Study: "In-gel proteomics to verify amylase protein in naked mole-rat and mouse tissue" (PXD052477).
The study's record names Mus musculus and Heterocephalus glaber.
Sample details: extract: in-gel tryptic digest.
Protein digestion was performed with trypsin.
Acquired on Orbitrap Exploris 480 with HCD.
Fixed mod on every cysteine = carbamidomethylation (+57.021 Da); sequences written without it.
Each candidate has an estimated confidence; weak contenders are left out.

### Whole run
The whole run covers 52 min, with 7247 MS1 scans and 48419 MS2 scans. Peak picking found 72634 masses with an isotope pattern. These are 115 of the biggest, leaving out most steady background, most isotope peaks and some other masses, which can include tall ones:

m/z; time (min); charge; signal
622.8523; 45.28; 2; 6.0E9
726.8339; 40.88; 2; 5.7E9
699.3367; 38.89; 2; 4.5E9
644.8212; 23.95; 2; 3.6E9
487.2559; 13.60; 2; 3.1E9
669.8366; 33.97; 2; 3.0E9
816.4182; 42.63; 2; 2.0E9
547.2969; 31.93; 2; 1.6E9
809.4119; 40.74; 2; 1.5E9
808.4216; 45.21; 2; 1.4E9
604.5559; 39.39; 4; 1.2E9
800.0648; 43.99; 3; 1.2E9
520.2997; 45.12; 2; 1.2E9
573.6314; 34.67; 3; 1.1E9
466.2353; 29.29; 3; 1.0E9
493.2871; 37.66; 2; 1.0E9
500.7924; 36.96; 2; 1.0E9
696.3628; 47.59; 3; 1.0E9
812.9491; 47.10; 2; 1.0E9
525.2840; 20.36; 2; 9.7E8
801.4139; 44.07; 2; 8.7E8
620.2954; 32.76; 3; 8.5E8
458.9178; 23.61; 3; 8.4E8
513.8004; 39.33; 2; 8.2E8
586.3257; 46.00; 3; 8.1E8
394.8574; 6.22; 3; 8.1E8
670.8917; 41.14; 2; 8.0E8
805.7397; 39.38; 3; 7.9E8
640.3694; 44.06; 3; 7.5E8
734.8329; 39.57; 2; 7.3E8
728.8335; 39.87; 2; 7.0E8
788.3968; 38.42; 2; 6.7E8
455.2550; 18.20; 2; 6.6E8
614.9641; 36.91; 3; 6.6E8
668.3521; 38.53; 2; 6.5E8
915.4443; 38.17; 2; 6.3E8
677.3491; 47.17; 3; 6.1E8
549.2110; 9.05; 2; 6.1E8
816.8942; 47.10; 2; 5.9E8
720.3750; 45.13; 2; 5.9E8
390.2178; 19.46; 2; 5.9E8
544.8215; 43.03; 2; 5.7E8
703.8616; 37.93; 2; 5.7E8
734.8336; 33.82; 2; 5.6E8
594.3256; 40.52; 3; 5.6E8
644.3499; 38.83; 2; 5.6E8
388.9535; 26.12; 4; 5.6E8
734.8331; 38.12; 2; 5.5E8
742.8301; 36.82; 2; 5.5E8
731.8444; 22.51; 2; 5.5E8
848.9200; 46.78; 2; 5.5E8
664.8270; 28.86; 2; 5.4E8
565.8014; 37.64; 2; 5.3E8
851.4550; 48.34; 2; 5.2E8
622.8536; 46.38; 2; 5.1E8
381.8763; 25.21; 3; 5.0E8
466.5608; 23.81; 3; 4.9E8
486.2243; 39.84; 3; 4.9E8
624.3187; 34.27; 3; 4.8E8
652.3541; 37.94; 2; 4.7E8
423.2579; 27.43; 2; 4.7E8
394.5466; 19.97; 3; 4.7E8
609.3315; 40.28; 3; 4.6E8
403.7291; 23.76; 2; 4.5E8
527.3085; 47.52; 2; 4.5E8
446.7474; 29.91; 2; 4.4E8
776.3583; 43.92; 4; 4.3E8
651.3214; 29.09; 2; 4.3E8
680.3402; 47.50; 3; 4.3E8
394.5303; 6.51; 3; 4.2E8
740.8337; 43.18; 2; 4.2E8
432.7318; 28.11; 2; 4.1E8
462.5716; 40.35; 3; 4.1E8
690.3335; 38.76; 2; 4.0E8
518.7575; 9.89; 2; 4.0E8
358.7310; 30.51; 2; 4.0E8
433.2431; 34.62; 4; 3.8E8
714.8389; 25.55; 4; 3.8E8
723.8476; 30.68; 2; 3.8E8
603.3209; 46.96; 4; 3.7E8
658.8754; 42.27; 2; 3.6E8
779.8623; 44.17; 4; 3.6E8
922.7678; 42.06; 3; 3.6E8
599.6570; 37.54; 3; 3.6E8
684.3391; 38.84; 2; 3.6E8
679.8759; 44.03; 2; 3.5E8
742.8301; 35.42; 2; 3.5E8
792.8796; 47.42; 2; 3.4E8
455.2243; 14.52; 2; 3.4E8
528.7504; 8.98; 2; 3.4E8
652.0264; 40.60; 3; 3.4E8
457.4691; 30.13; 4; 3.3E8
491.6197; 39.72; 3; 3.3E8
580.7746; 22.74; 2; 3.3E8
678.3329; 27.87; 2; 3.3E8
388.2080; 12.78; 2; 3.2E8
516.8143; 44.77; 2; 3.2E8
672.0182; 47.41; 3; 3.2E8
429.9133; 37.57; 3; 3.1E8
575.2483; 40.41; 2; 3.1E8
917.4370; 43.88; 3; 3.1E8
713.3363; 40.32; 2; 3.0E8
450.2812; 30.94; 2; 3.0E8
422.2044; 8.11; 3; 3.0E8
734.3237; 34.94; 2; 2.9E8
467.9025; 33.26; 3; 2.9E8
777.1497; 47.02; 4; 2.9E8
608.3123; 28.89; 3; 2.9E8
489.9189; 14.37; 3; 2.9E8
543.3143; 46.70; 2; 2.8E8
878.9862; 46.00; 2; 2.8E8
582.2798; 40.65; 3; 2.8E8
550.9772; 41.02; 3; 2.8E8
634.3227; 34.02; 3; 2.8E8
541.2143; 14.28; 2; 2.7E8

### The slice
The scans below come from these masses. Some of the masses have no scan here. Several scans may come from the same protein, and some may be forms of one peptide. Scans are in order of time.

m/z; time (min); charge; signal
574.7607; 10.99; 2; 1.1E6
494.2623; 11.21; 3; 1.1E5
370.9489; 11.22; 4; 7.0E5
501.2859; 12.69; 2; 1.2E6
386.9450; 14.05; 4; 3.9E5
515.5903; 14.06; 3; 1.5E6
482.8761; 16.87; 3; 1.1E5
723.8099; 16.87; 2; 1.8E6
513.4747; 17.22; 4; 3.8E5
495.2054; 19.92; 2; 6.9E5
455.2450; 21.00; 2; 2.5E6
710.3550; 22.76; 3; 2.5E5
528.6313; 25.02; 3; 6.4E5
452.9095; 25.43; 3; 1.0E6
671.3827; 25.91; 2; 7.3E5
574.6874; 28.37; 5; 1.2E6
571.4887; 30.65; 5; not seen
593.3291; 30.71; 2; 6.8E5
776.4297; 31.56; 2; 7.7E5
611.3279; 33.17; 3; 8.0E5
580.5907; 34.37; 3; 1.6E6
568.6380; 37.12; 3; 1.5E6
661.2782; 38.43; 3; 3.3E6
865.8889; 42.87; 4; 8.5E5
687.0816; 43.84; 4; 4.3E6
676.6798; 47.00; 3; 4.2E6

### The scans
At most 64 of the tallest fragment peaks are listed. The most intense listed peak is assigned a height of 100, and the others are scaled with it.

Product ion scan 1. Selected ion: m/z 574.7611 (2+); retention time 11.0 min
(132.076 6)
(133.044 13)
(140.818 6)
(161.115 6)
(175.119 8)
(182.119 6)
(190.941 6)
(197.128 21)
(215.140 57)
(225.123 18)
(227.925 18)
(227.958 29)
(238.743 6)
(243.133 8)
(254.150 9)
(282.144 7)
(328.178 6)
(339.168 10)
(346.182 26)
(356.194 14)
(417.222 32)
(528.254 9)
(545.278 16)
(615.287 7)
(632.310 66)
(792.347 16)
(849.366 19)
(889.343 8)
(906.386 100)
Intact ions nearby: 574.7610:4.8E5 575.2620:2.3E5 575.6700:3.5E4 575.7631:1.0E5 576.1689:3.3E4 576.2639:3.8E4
Possible peptides:
1) ELGGCSQAGNR, 99%
Fragment ions: 175.119 = y1; 346.182 = y3; 417.222 = y4; 545.278 = y5; 632.310 = y6; 792.347 = y7; 849.366 = y8; 906.386 = y9; 243.133 = b2; 528.254 = y5-NH3; 615.287 = y6-NH3; 225.123 = b2-H2O; 282.144 = b3-H2O; 339.168 = b4-H2O; 215.140 = a2; 133.044 = imm(C(cam))

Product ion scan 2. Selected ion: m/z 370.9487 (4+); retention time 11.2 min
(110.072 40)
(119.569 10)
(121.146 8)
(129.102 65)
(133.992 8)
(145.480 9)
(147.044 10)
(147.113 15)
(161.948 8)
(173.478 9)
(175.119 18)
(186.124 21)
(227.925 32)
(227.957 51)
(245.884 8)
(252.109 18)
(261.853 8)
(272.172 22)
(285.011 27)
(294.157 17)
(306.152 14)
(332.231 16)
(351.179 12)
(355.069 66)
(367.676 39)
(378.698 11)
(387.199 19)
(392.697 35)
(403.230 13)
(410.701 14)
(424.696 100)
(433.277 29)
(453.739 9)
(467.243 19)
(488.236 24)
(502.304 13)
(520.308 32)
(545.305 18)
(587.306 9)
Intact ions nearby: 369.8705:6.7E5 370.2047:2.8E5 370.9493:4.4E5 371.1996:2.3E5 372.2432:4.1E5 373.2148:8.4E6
Possible peptides:
1) HNVHVM(ox)NISTGKK, 99%
Fragment ions: 147.113 = y1; 332.231 = y3; 433.277 = y4; 520.308 = y5; 252.109 = b2; 351.179 = b3; 488.236 = b4; 587.306 = b5; 294.157 = b5²⁺; 367.676 = b6²⁺; 424.696 = b7²⁺; 129.102 = y1-H2O; 502.304 = y5-H2O; 186.124 = int(GK); 110.072 = imm(H)

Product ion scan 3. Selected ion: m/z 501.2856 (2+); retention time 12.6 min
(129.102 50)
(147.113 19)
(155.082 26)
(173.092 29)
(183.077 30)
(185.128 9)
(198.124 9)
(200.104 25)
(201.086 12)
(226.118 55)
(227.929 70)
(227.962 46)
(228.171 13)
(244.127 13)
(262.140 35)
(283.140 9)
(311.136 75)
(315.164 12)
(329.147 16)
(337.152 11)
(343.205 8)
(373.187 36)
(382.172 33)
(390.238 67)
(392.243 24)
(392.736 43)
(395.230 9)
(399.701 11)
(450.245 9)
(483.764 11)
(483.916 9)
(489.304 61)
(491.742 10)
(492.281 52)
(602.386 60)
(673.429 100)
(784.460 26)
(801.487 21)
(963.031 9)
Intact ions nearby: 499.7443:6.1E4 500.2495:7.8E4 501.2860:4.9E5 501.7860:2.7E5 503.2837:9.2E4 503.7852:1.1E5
Possible peptides:
1) EAQALVKDK, 99%
Fragment ions: 147.113 = y1; 262.140 = y2; 390.238 = y3; 489.304 = y4; 602.386 = y5; 673.429 = y6; 801.487 = y7; 201.086 = b2; 329.147 = b3; 129.102 = y1-H2O; 244.127 = y2-H2O; 784.460 = y7-NH3; 392.243 = y7-H2O²⁺; 392.736 = y7-NH3²⁺; 183.077 = b2-H2O; 311.136 = b3-H2O; 382.172 = b4-H2O; 173.092 = a2; 492.281 = parent-H2O²⁺; 185.128 = int(AL); 200.104 = int(AQ); 228.171 = int(VK)

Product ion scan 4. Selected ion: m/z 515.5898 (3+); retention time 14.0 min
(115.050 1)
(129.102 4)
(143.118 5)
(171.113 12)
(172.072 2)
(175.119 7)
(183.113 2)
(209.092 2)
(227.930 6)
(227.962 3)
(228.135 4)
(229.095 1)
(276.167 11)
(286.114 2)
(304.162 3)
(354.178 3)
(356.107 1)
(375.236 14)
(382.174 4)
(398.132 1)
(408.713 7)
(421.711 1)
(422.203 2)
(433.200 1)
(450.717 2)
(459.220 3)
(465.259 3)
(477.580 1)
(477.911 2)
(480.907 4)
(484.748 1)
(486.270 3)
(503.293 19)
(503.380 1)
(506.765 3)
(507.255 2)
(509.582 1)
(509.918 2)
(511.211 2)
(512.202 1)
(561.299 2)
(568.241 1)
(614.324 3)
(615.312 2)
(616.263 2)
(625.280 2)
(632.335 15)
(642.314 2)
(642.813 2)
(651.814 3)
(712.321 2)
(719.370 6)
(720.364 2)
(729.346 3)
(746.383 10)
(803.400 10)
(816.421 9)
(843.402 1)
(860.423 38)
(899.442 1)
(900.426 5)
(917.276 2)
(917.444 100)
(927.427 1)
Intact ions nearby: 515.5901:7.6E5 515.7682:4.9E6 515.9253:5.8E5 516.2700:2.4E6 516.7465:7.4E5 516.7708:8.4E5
Possible peptides:
1) NKEEDLPSAKEER, 99%
Fragment ions: 175.119 = y1; 304.162 = y2; 433.200 = y3; 561.299 = y4; 632.335 = y5; 719.370 = y6; 816.421 = y7; 408.713 = y7²⁺; 465.259 = y8²⁺; 651.814 = y11²⁺; 616.263 = b5; 729.346 = b6; 614.324 = y5-H2O; 615.312 = y5-NH3; 642.813 = y11-H2O²⁺; 354.178 = b3-H2O; 712.321 = b6-NH3; 509.582 = parent-H2O³⁺; 509.918 = parent-NH3³⁺; 642.314 = int(PSAKEE)

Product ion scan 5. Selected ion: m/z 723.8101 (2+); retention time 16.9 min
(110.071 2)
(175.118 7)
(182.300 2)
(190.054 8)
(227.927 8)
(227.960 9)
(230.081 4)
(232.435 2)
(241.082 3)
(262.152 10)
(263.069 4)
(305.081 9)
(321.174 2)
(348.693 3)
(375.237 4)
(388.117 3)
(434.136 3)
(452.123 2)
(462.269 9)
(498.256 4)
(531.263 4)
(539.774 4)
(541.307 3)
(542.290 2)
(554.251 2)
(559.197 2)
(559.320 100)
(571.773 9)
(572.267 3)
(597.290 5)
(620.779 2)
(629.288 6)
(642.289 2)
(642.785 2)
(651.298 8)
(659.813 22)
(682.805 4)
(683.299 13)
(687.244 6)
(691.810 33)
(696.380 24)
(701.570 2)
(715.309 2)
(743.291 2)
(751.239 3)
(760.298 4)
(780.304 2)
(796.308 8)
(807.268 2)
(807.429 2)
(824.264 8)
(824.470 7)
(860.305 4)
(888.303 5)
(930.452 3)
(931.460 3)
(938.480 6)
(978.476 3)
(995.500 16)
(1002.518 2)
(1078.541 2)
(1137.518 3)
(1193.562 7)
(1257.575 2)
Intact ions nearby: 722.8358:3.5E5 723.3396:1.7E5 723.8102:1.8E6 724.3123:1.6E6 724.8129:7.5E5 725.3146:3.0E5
Possible peptides:
1) (ac)-M(ox)DM(ox)GNQHPSISR, 99%
Fragment ions: 175.118 = y1; 262.152 = y2; 375.237 = y3; 462.269 = y4; 559.320 = y5; 696.380 = y6; 348.693 = y6²⁺; 938.480 = y8; 995.500 = y9; 498.256 = y9²⁺; 571.773 = y10²⁺; 1257.575 = y11; 629.288 = y11²⁺; 190.054 = b1; 305.081 = b2; 452.123 = b3; 751.239 = b6; 888.303 = b7; 541.307 = y5-H2O; 542.290 = y5-NH3; 978.476 = y9-NH3; 1078.541 = y10-CH4SO; 539.774 = y10-CH4SO²⁺; 1193.562 = y11-CH4SO; 597.290 = y11-CH4SO²⁺; 620.779 = y11-NH3²⁺; 241.082 = b2-CH4SO; 388.117 = b3-CH4SO; 687.244 = b6-CH4SO; 860.305 = a7; 691.810 = parent-CH4SO²⁺; 263.069 = int(DM(ox)); 434.136 = int(DM(ox)GN); 110.071 = imm(H)

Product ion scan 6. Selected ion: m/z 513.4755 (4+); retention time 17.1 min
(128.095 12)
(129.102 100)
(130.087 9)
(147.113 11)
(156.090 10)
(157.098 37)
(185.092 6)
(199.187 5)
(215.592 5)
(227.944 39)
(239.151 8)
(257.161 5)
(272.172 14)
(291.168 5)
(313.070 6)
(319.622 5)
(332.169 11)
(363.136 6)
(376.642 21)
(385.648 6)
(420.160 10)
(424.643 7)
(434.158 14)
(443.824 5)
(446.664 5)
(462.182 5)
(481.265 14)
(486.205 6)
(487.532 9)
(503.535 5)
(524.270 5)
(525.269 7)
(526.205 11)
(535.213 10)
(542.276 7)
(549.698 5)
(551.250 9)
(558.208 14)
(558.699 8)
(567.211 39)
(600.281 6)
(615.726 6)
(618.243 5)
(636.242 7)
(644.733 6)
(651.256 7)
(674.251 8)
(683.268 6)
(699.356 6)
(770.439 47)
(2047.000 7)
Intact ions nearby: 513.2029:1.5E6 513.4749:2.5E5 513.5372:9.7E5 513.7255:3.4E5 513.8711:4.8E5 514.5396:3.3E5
Possible peptides: not identified

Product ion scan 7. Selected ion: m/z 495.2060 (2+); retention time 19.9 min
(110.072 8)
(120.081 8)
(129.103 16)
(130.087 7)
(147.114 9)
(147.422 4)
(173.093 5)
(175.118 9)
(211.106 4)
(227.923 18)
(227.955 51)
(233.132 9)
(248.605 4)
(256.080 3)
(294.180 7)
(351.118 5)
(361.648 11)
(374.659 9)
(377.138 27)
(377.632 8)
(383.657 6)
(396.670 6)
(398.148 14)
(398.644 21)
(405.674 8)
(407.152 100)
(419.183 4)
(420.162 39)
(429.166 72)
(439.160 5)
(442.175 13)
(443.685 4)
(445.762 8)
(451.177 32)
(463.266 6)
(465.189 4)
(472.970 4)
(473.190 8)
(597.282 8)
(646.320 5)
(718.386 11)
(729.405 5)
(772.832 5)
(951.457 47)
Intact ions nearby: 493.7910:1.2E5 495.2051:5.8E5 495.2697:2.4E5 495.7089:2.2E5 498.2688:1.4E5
Possible peptides: unknown

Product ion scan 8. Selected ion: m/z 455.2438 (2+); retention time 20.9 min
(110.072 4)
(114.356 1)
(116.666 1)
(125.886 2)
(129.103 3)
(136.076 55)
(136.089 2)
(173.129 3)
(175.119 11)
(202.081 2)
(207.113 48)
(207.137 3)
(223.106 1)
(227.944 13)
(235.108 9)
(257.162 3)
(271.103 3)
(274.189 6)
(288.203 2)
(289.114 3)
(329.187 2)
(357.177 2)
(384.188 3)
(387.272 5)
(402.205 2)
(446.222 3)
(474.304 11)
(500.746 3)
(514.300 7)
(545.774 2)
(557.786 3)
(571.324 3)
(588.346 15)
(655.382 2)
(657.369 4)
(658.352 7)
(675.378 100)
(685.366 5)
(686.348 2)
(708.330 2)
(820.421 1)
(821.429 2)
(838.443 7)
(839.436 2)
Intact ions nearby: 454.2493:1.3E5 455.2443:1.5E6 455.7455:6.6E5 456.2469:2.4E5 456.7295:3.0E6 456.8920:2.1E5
Possible peptides:
1) AYSNSIVR, 99%
Fragment ions: 175.119 = y1; 274.189 = y2; 387.272 = y3; 474.304 = y4; 588.346 = y5; 675.378 = y6; 838.443 = y7; 235.108 = b2; 257.162 = y2-NH3; 571.324 = y5-NH3; 657.369 = y6-H2O; 658.352 = y6-NH3; 329.187 = y6-H2O²⁺; 207.113 = a2; 202.081 = int(SN); 271.103 = int(SNS-H2O); 289.114 = int(SNS); 136.076 = imm(Y)

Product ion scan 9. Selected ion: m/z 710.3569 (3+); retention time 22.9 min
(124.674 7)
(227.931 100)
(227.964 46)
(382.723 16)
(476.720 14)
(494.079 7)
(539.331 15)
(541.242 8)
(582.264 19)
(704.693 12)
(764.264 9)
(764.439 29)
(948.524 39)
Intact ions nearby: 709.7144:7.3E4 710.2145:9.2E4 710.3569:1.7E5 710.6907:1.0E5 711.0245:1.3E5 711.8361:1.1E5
Possible peptides:
1) DASPGRGSHSQTPSPGAPPLGR, 60%
Fragment ions: 539.331 = y5; 764.439 = y8; 382.723 = y8²⁺; 948.524 = y10; 582.264 = b12-H2O²⁺

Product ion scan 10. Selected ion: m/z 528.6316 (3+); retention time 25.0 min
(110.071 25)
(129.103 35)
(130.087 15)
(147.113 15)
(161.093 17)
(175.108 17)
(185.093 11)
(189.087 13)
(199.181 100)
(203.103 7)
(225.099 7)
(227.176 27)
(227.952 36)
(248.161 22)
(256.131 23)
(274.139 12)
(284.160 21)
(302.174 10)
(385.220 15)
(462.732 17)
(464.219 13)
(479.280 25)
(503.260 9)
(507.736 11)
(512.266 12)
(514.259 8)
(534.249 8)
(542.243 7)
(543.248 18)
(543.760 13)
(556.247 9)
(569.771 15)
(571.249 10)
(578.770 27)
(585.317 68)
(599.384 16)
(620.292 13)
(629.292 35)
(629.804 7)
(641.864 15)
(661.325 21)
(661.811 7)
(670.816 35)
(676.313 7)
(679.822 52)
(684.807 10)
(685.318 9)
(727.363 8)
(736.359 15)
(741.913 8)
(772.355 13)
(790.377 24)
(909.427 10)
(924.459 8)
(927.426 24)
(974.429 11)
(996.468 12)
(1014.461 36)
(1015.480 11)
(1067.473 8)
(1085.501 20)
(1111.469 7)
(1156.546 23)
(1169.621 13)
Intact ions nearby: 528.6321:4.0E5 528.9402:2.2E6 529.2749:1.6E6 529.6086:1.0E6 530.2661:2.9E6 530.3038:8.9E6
Possible peptides:
1) TSLIPDSRDPQKVK, 95%
Fragment ions: 147.113 = y1; 599.384 = y5; 479.280 = y8²⁺; 1169.621 = y10; 585.317 = y10²⁺; 641.864 = y11²⁺; 741.913 = y13²⁺; 189.087 = b2; 302.174 = b3; 129.103 = y1-H2O; 130.087 = y1-NH3; 284.160 = b3-H2O; 161.093 = a2; 571.249 = int(PDSRD)

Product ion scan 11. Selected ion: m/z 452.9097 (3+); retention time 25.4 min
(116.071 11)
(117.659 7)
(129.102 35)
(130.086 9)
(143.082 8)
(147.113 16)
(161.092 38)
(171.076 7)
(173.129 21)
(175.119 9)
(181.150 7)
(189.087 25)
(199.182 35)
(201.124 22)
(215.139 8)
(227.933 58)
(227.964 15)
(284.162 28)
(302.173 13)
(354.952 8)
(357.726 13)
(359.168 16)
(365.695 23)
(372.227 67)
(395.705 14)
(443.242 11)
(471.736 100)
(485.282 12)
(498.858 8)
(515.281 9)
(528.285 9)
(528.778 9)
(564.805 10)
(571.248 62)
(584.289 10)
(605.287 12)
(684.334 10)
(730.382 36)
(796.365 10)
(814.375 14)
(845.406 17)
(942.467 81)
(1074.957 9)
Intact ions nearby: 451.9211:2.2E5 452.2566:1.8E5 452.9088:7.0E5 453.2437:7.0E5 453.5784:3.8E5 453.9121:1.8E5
Against scan 10, this peptide measures about 227.17 Da lighter. Recurring here: scan 10's b2, b3 and y1. Moved by the same mass, divided by the ion's charge: scan 10's y5 to 372.227 (y3 here), y8²⁺ to 365.695 (y6²⁺ here), y10 to 942.467 (y8 here), y10²⁺ to 471.736 (y8²⁺ here), y11²⁺ to 528.285 (y9²⁺ here).
Possible peptides:
1) TSLIPDSRDPQK, 99%
Fragment ions: 147.113 = y1; 372.227 = y3; 730.382 = y6; 365.695 = y6²⁺; 845.406 = y7; 942.467 = y8; 471.736 = y8²⁺; 528.285 = y9²⁺; 189.087 = b2; 302.173 = b3; 129.102 = y1-H2O; 130.086 = y1-NH3; 171.076 = b2-H2O; 284.162 = b3-H2O; 161.092 = a2; 173.129 = int(SL-CO); 201.124 = int(SL); 359.168 = int(DSR); 571.248 = int(PDSRD)

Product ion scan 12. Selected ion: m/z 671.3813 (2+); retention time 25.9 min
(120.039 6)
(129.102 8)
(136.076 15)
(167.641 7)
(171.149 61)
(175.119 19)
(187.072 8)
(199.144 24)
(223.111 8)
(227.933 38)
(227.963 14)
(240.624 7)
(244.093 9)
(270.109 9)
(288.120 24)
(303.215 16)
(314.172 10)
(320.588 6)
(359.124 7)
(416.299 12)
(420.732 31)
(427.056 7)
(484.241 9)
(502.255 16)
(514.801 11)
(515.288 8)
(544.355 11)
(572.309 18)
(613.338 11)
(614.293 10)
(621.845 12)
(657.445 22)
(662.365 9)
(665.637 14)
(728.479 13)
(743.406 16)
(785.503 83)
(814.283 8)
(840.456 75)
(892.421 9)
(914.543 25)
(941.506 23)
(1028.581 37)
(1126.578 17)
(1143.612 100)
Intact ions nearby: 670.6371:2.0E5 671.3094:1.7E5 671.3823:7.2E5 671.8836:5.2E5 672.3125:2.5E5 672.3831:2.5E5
Possible peptides:
1) VVDNEGALQLKR, 99%
Fragment ions: 175.119 = y1; 303.215 = y2; 416.299 = y3; 544.355 = y4; 657.445 = y5; 728.479 = y6; 785.503 = y7; 914.543 = y8; 1028.581 = y9; 514.801 = y9²⁺; 1143.612 = y10; 572.309 = y10²⁺; 621.845 = y11²⁺; 199.144 = b2; 314.172 = b3; 1126.578 = y10-NH3; 613.338 = y11-NH3²⁺; 171.149 = a2; 662.365 = parent-H2O²⁺; 187.072 = int(EG); 244.093 = int(NE)

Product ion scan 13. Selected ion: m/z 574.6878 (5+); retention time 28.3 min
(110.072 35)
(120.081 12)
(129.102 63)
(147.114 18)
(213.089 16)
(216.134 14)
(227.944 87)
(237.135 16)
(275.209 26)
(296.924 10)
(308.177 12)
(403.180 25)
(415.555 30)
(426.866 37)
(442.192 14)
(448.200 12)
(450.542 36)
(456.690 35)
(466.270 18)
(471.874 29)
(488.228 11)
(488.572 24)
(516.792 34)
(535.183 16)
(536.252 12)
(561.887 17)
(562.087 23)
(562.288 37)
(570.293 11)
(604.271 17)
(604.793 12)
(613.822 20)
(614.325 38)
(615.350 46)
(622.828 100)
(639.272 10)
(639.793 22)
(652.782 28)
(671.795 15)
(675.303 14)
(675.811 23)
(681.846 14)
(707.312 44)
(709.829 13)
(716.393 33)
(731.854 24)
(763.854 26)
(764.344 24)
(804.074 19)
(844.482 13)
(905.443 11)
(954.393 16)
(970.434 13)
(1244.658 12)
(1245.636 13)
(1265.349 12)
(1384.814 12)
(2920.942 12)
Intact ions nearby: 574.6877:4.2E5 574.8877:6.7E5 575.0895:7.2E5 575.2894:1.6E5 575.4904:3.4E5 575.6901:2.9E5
Possible peptides:
1) M(ox)PSKPGEDFEHAALVPDTSKTPQDKK, 90%
Fragment ions: 147.114 = y1; 275.209 = y2; 615.350 = y5; 308.177 = y5²⁺; 716.393 = y6; 844.482 = y7; 466.270 = y8²⁺; 516.792 = y9²⁺; 1244.658 = y11; 622.828 = y11²⁺; 415.555 = y11³⁺; 804.074 = y22³⁺; 671.795 = b12²⁺; 448.200 = b12³⁺; 707.312 = b13²⁺; 471.874 = b13³⁺; 763.854 = b14²⁺; 129.102 = y1-H2O; 613.822 = y11-H2O²⁺; 614.325 = y11-NH3²⁺; 561.887 = parent-CH4SO⁵⁺; 213.089 = int(PD); 216.134 = int(SK); 442.192 = int(TPQD); 110.072 = imm(H); 120.081 = imm(F); 562.087 = parent-CH4SO⁵⁺ 13C; 562.288 = parent-CH4SO⁵⁺ 13C2

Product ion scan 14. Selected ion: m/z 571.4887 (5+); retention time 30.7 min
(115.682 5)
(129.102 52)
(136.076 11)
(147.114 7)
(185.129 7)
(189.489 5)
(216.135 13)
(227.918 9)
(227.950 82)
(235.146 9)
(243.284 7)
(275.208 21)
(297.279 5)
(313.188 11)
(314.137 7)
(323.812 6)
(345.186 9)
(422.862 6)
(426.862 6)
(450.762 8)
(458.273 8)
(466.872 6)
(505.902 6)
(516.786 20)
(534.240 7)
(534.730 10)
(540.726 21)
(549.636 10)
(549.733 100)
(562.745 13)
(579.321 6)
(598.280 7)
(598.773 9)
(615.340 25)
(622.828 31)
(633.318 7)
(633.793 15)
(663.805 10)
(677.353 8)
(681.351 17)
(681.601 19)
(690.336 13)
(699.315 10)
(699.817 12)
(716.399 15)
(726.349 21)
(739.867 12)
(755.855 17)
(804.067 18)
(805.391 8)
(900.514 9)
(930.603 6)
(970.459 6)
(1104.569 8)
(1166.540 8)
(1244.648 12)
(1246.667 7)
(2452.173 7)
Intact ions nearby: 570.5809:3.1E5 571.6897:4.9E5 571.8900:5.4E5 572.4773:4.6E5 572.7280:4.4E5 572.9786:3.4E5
Relative to scan 13, this peptide measures about 16.00 Da lighter. The peaks in common include scan 13's y1, y2, y5, y6, y9²⁺, y11, y11²⁺ and y22³⁺. Shifted by that mass, divided by the ion's charge: scan 13's b12²⁺ to 663.805, b13²⁺ to 699.315, b14²⁺ to 755.855.
Possible peptides:
1) MPSKPGEDFEHAALVPDTSKTPQDKK, 90%
Fragment ions: 147.114 = y1; 275.208 = y2; 615.340 = y5; 716.399 = y6; 516.786 = y9²⁺; 1244.648 = y11; 622.828 = y11²⁺; 579.321 = y16³⁺; 804.067 = y22³⁺; 663.805 = b12²⁺; 699.315 = b13²⁺; 755.855 = b14²⁺; 805.391 = b15²⁺; 129.102 = y1-H2O; 313.188 = int(PSK); 314.137 = int(PDT); 699.817 = b13²⁺ 13C

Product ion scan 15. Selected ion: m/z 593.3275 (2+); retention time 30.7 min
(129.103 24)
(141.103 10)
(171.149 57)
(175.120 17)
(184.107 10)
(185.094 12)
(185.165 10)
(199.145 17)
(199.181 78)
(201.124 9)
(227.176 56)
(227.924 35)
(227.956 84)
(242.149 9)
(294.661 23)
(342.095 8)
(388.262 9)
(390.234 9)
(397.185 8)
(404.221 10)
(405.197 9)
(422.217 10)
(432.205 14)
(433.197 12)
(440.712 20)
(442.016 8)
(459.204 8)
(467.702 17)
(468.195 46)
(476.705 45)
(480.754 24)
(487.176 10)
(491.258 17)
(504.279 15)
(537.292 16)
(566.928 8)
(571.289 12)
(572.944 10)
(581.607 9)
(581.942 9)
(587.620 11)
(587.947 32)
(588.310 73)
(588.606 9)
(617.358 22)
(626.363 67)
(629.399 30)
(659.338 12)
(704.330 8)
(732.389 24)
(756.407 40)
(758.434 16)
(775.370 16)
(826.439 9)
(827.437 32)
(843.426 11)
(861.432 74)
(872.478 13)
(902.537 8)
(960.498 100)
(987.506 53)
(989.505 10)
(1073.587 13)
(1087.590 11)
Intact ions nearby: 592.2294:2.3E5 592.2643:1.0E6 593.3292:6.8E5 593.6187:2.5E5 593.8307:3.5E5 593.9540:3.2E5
Compared with scan 12, this peptide measures about 156.11 Da lighter. The peaks in common include scan 12's b2. Moved by the same mass: scan 12's y7 to 629.399 (y6 here), y8 to 758.434 (y7 here), y9 to 872.478 (y8 here), y10 to 987.506 (y9 here).
Possible peptides:
1) VVDNEGALQLK, 80%
Fragment ions: 388.262 = y3; 629.399 = y6; 758.434 = y7; 872.478 = y8; 987.506 = y9; 199.145 = b2; 129.103 = y1-H2O; 171.149 = a2

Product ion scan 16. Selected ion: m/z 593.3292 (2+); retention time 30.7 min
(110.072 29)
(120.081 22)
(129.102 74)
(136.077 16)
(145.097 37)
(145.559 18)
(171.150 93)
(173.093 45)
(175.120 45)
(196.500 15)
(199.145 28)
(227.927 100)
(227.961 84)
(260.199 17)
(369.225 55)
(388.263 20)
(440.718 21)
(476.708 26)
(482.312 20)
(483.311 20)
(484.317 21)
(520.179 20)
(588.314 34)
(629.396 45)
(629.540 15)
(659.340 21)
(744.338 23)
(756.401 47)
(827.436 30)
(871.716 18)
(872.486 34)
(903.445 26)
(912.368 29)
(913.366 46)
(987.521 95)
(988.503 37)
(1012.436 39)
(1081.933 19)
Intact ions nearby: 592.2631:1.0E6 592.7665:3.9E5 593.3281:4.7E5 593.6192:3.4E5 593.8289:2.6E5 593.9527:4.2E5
Against scan 12, this peptide measures about 156.10 Da lighter. Shared peaks include scan 12's b2. Shifted by that mass: scan 12's y3 to 260.199 (y2 here), y7 to 629.396 (y6 here), y9 to 872.486 (y8 here), y10 to 987.521 (y9 here).
Possible peptides:
1) VVDNEGALQLK, 85%
Fragment ions: 260.199 = y2; 388.263 = y3; 629.396 = y6; 872.486 = y8; 987.521 = y9; 199.145 = b2; 129.102 = y1-H2O; 484.317 = y4-NH3; 171.150 = a2

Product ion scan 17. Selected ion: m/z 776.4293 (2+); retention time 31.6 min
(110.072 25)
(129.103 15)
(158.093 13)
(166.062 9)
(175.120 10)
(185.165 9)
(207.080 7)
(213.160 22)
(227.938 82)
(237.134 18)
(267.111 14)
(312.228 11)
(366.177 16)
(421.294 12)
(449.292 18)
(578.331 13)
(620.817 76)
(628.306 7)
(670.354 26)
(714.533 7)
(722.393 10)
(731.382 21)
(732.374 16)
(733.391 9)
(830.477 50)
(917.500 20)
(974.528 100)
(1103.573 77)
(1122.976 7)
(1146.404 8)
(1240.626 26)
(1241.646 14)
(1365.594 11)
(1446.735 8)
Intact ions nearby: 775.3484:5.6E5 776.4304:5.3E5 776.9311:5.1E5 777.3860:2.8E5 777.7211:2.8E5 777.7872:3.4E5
Possible peptides:
1) LVVHEGSPVTSISAR, 99%
Fragment ions: 175.120 = y1; 830.477 = y8; 917.500 = y9; 974.528 = y10; 1103.573 = y11; 1240.626 = y12; 620.817 = y12²⁺; 670.354 = y13²⁺; 213.160 = b2; 312.228 = b3; 449.292 = b4; 578.331 = b5; 722.393 = b7; 158.093 = y1-NH3; 185.165 = a2; 421.294 = a4; 237.134 = int(VH); 267.111 = int(HE); 366.177 = int(VHE); 110.072 = imm(H)

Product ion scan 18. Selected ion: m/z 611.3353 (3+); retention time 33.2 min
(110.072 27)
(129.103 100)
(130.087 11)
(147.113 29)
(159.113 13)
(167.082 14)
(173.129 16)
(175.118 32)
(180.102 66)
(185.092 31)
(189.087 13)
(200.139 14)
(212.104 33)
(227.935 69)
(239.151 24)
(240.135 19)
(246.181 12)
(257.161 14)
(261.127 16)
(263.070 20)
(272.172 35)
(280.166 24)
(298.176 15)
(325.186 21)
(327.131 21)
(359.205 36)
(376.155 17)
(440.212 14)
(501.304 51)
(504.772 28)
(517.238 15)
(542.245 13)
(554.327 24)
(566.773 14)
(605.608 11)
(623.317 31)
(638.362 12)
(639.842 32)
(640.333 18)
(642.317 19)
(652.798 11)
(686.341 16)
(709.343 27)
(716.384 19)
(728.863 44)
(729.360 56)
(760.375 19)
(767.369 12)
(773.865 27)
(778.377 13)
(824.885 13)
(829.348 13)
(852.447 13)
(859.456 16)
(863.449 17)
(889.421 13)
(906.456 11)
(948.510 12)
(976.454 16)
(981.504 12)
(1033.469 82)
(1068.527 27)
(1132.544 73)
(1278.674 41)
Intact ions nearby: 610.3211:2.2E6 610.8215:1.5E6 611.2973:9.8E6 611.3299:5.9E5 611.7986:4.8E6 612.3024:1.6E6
Possible peptides:
1) KQPSLPLSEDVHPSVAK, 99%
Fragment ions: 147.113 = y1; 159.113 = y3²⁺; 501.304 = y5; 638.362 = y6; 852.447 = y8; 981.504 = y9; 1068.527 = y10; 1278.674 = y12; 639.842 = y12²⁺; 257.161 = b2; 554.327 = b5; 129.103 = y1-H2O; 130.087 = y1-NH3; 200.139 = y2-H2O; 239.151 = b2-H2O; 240.135 = b2-NH3; 280.166 = int(PSL-H2O); 298.176 = int(PSL); 542.245 = int(PLSED); 110.072 = imm(H)
Another precursor seems to contribute: IM(ox)DPNIVGSEHYDVAR (3+, m/z 611.29): 175.118 = y1; 261.127 = b2; 376.155 = b3; 623.317 = y5; 760.375 = y6; 889.421 = y7; 976.454 = y8; 1033.469 = y9; 1132.544 = y10

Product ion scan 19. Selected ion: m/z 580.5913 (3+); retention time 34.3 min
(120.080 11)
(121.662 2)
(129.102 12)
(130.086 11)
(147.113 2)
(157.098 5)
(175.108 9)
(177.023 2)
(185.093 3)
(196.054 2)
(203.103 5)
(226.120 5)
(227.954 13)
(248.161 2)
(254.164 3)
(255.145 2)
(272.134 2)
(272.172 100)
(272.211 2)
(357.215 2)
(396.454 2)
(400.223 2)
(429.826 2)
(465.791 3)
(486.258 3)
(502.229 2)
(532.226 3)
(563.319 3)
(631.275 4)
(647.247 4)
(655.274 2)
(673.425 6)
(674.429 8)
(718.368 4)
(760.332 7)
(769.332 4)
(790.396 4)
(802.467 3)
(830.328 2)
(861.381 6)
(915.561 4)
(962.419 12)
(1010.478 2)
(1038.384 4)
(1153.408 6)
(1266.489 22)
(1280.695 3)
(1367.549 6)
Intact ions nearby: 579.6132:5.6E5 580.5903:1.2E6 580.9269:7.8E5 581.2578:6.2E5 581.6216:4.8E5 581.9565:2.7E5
Possible peptides:
1) TTLDRMEDFEDDPR, 99%
Fragment ions: 272.172 = y2; 502.229 = y4; 631.275 = y5; 655.274 = y10²⁺; 769.332 = y12²⁺; 203.103 = b2; 718.368 = b6; 962.419 = b8; 254.164 = y2-H2O; 255.145 = y2-NH3; 760.332 = y6-H2O; 185.093 = b2-H2O; 175.108 = a2; 272.134 = int(DR); 120.080 = imm(F)

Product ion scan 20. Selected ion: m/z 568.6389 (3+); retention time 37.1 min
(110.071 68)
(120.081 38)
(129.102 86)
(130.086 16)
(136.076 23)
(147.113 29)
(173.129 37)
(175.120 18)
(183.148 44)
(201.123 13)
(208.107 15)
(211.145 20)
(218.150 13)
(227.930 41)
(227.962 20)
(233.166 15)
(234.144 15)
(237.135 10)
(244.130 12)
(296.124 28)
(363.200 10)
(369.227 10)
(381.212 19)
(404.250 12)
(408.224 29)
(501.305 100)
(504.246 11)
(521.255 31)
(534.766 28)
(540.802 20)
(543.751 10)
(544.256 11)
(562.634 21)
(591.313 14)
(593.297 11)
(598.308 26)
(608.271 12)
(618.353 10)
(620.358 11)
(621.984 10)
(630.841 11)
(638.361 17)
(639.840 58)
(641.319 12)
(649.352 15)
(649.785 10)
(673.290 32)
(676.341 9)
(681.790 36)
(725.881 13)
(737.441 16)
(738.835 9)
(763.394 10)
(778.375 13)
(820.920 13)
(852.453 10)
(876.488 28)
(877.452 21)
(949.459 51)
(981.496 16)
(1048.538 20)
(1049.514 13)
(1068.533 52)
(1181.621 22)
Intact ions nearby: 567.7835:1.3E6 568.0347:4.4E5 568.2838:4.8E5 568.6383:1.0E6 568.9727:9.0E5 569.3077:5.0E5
Relative to scan 18, this peptide measures about 128.09 Da lighter. The peaks in common include scan 18's y1, y5, y6, y9, y10 and y12²⁺.
Possible peptides:
1) QPSLPLSEDVHPSVAK, 99%
Fragment ions: 147.113 = y1; 218.150 = y2; 404.250 = y4; 501.305 = y5; 638.361 = y6; 737.441 = y7; 981.496 = y9; 1068.533 = y10; 534.766 = y10²⁺; 1181.621 = y11; 591.313 = y11²⁺; 639.840 = y12²⁺; 852.453 = b8; 129.102 = y1-H2O; 130.086 = y1-NH3; 201.123 = y2-NH3; 620.358 = y6-H2O; 630.841 = y12-H2O²⁺; 208.107 = b2-H2O; 296.124 = b3-NH3; 408.224 = b4-H2O; 618.353 = b6-H2O; 949.459 = b9-H2O; 1048.538 = b10-H2O; 1049.514 = b10-NH3; 593.297 = b11-H2O²⁺; 562.634 = parent-H2O³⁺; 183.148 = int(LP-CO); 211.145 = int(LP); 237.135 = int(VH); 641.319 = int(PLSEDV); 110.071 = imm(H)

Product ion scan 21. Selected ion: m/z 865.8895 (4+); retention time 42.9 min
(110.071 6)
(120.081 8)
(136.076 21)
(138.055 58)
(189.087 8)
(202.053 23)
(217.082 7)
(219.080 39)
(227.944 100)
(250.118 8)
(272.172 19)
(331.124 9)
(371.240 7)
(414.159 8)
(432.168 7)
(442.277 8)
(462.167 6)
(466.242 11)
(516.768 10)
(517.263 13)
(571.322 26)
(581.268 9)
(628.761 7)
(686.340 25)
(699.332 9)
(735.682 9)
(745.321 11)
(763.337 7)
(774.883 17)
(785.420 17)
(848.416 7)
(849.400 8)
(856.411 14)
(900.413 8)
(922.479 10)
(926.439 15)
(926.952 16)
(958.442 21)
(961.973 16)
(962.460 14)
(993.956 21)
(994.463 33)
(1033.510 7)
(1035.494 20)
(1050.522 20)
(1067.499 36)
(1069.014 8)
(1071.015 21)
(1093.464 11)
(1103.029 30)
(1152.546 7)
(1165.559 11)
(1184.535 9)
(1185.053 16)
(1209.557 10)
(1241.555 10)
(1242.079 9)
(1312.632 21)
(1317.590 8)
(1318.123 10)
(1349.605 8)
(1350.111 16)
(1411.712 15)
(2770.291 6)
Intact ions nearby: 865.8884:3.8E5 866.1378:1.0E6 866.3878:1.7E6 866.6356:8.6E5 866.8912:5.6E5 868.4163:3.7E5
Possible peptides:
1) AM(ox)AGDTSLSENYAFAGM(ox)YHVFDQHVDEAVPR, 99%
Fragment ions: 272.172 = y2; 371.240 = y3; 442.277 = y4; 571.322 = y5; 686.340 = y6; 785.420 = y7; 922.479 = y8; 1050.522 = y9; 1165.559 = y10; 1312.632 = y11; 1411.712 = y12; 774.883 = y13²⁺; 856.411 = y14²⁺; 958.442 = y16²⁺; 993.956 = y17²⁺; 1067.499 = y18²⁺; 1103.029 = y19²⁺; 735.682 = y19³⁺; 1184.535 = y20²⁺; 1241.555 = y21²⁺; 1349.605 = y23²⁺; 219.080 = b2; 462.167 = b5; 763.337 = b8; 1093.464 = b11; 1033.510 = y9-NH3; 516.768 = y9-H2O²⁺; 517.263 = y9-NH3²⁺; 926.439 = y16-CH4SO²⁺; 1035.494 = y18-CH4SO²⁺; 1071.015 = y19-CH4SO²⁺; 1152.546 = y20-CH4SO²⁺; 699.332 = b8-CH4SO; 745.321 = b8-H2O; 189.087 = int(TS); 217.082 = int(DT); 331.124 = int(SEN); 110.071 = imm(H); 120.081 = imm(F); 136.076 = imm(Y); 994.463 = y17²⁺ 13C; 1350.111 = y23²⁺ 13C

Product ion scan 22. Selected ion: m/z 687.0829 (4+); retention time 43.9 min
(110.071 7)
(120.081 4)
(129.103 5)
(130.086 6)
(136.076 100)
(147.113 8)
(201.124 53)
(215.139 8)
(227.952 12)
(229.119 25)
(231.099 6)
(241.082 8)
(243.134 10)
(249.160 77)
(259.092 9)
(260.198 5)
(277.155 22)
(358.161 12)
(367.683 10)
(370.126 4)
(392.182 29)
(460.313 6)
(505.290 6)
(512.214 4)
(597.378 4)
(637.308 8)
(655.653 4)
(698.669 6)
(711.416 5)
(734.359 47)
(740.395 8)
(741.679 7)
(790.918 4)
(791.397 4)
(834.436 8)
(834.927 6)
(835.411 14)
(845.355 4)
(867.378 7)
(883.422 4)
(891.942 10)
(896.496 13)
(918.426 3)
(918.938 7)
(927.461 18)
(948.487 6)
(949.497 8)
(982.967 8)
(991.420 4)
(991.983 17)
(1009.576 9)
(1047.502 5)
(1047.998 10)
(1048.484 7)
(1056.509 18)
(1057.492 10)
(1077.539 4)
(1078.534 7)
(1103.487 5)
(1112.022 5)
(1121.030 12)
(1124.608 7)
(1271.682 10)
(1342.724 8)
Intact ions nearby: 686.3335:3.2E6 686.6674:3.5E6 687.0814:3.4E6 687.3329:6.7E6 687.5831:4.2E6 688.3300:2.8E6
Possible peptides:
1) YLDLEEEADSTHAFDLGQNHSIIK, 99%
Fragment ions: 147.113 = y1; 260.198 = y2; 460.313 = y4; 597.378 = y5; 711.416 = y6; 896.496 = y8; 1009.576 = y9; 505.290 = y9²⁺; 1124.608 = y10; 1271.682 = y11; 1342.724 = y12; 740.395 = y13²⁺; 790.918 = y14²⁺; 834.436 = y15²⁺; 891.942 = y16²⁺; 927.461 = y17²⁺; 991.983 = y18²⁺; 1056.509 = y19²⁺; 1121.030 = y20²⁺; 277.155 = b2; 392.182 = b3; 129.103 = y1-H2O; 130.086 = y1-NH3; 883.422 = y16-NH3²⁺; 918.938 = y17-NH3²⁺; 982.967 = y18-H2O²⁺; 1047.502 = y19-H2O²⁺; 1047.998 = y19-NH3²⁺; 1112.022 = y20-H2O²⁺; 249.160 = a2; 201.124 = int(SI); 215.139 = int(LE-CO); 229.119 = int(LD); 231.099 = int(EE-CO); 241.082 = int(EE-H2O); 243.134 = int(LE); 259.092 = int(EE); 358.161 = int(DLE); 110.071 = imm(H); 120.081 = imm(F); 136.076 = imm(Y)

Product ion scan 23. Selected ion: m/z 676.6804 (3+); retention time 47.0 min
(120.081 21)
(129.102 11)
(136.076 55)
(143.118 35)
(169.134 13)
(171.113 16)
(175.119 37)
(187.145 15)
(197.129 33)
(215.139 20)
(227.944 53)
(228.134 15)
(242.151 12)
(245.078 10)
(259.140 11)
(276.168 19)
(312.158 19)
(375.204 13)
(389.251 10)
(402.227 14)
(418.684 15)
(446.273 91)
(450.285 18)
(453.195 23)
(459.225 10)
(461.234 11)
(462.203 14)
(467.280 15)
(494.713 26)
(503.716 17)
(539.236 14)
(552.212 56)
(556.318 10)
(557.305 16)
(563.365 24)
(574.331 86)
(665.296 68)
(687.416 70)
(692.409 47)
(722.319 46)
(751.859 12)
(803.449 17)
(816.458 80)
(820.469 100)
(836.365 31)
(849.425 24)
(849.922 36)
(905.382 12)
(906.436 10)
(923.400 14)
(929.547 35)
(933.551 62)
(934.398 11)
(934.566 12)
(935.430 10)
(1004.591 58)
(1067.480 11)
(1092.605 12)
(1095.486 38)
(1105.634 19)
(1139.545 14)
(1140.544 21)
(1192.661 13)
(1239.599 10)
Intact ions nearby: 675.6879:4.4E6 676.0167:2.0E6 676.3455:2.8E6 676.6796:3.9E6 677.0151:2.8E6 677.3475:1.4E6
Possible peptides: no peptide assigned

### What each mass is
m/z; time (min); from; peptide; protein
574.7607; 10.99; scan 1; ELGGCSQAGNR; Agfg2
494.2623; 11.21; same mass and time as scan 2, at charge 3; HNVHVM(ox)NISTGKK; Wdr13
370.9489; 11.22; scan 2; HNVHVM(ox)NISTGKK; Wdr13
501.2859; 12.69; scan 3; EAQALVKDK; Bag5
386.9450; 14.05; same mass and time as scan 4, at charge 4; NKEEDLPSAKEER; Erlec1
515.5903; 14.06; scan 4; NKEEDLPSAKEER; Erlec1
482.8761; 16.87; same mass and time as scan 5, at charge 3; (ac)-M(ox)DM(ox)GNQHPSISR; Bag5
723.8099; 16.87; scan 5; (ac)-M(ox)DM(ox)GNQHPSISR; Bag5
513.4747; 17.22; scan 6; unlabelled; -
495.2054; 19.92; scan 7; unlabelled; -
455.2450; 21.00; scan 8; AYSNSIVR; Wdr13
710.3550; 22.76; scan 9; DASPGRGSHSQTPSPGAPPLGR (uncertain); SYN1, if the peptide is right
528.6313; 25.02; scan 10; TSLIPDSRDPQKVK; Agfg2
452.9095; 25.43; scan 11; TSLIPDSRDPQK; Agfg2
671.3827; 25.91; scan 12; VVDNEGALQLKR; Wdr13
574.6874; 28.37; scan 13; M(ox)PSKPGEDFEHAALVPDTSKTPQDKK; Map2
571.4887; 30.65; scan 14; MPSKPGEDFEHAALVPDTSKTPQDKK; Map2
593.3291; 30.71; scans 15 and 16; VVDNEGALQLK; Wdr13
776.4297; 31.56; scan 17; LVVHEGSPVTSISAR; Wdr13
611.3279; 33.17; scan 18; KQPSLPLSEDVHPSVAK; Bag5
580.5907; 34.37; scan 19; TTLDRMEDFEDDPR; Wdr13
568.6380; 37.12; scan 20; QPSLPLSEDVHPSVAK; Bag5
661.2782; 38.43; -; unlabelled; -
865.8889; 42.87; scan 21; AM(ox)AGDTSLSENYAFAGM(ox)YHVFDQHVDEAVPR; Wdr13
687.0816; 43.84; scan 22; YLDLEEEADSTHAFDLGQNHSIIK; Bag5
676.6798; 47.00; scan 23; unlabelled; -

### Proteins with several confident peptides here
- Scans 1, 10 and 11: 3 peptides of Arf-GAP domain and FG repeat-containing protein 2 (Agfg2, Q80WC7, Mus musculus). These scans cover residues 35-45 and 119-132 of its 479 residues.
- Scans 2, 8, 12, 16, 17, 19 and 21: 7 peptides of WD repeat-containing protein 13 (Wdr13, Q91V09, Mus musculus). These scans cover residues 77-84, 88-101, 147-177, 283-295, 346-360 and 386-397 of its 485 residues. Scan 15 may belong here too.
- Scans 3, 5, 18, 20 and 22: 5 peptides of BAG family molecular chaperone regulator 5 (Bag5, Q8CI32, Mus musculus). These scans cover residues 1-12, 100-108, 169-185 and 255-278 of its 447 residues.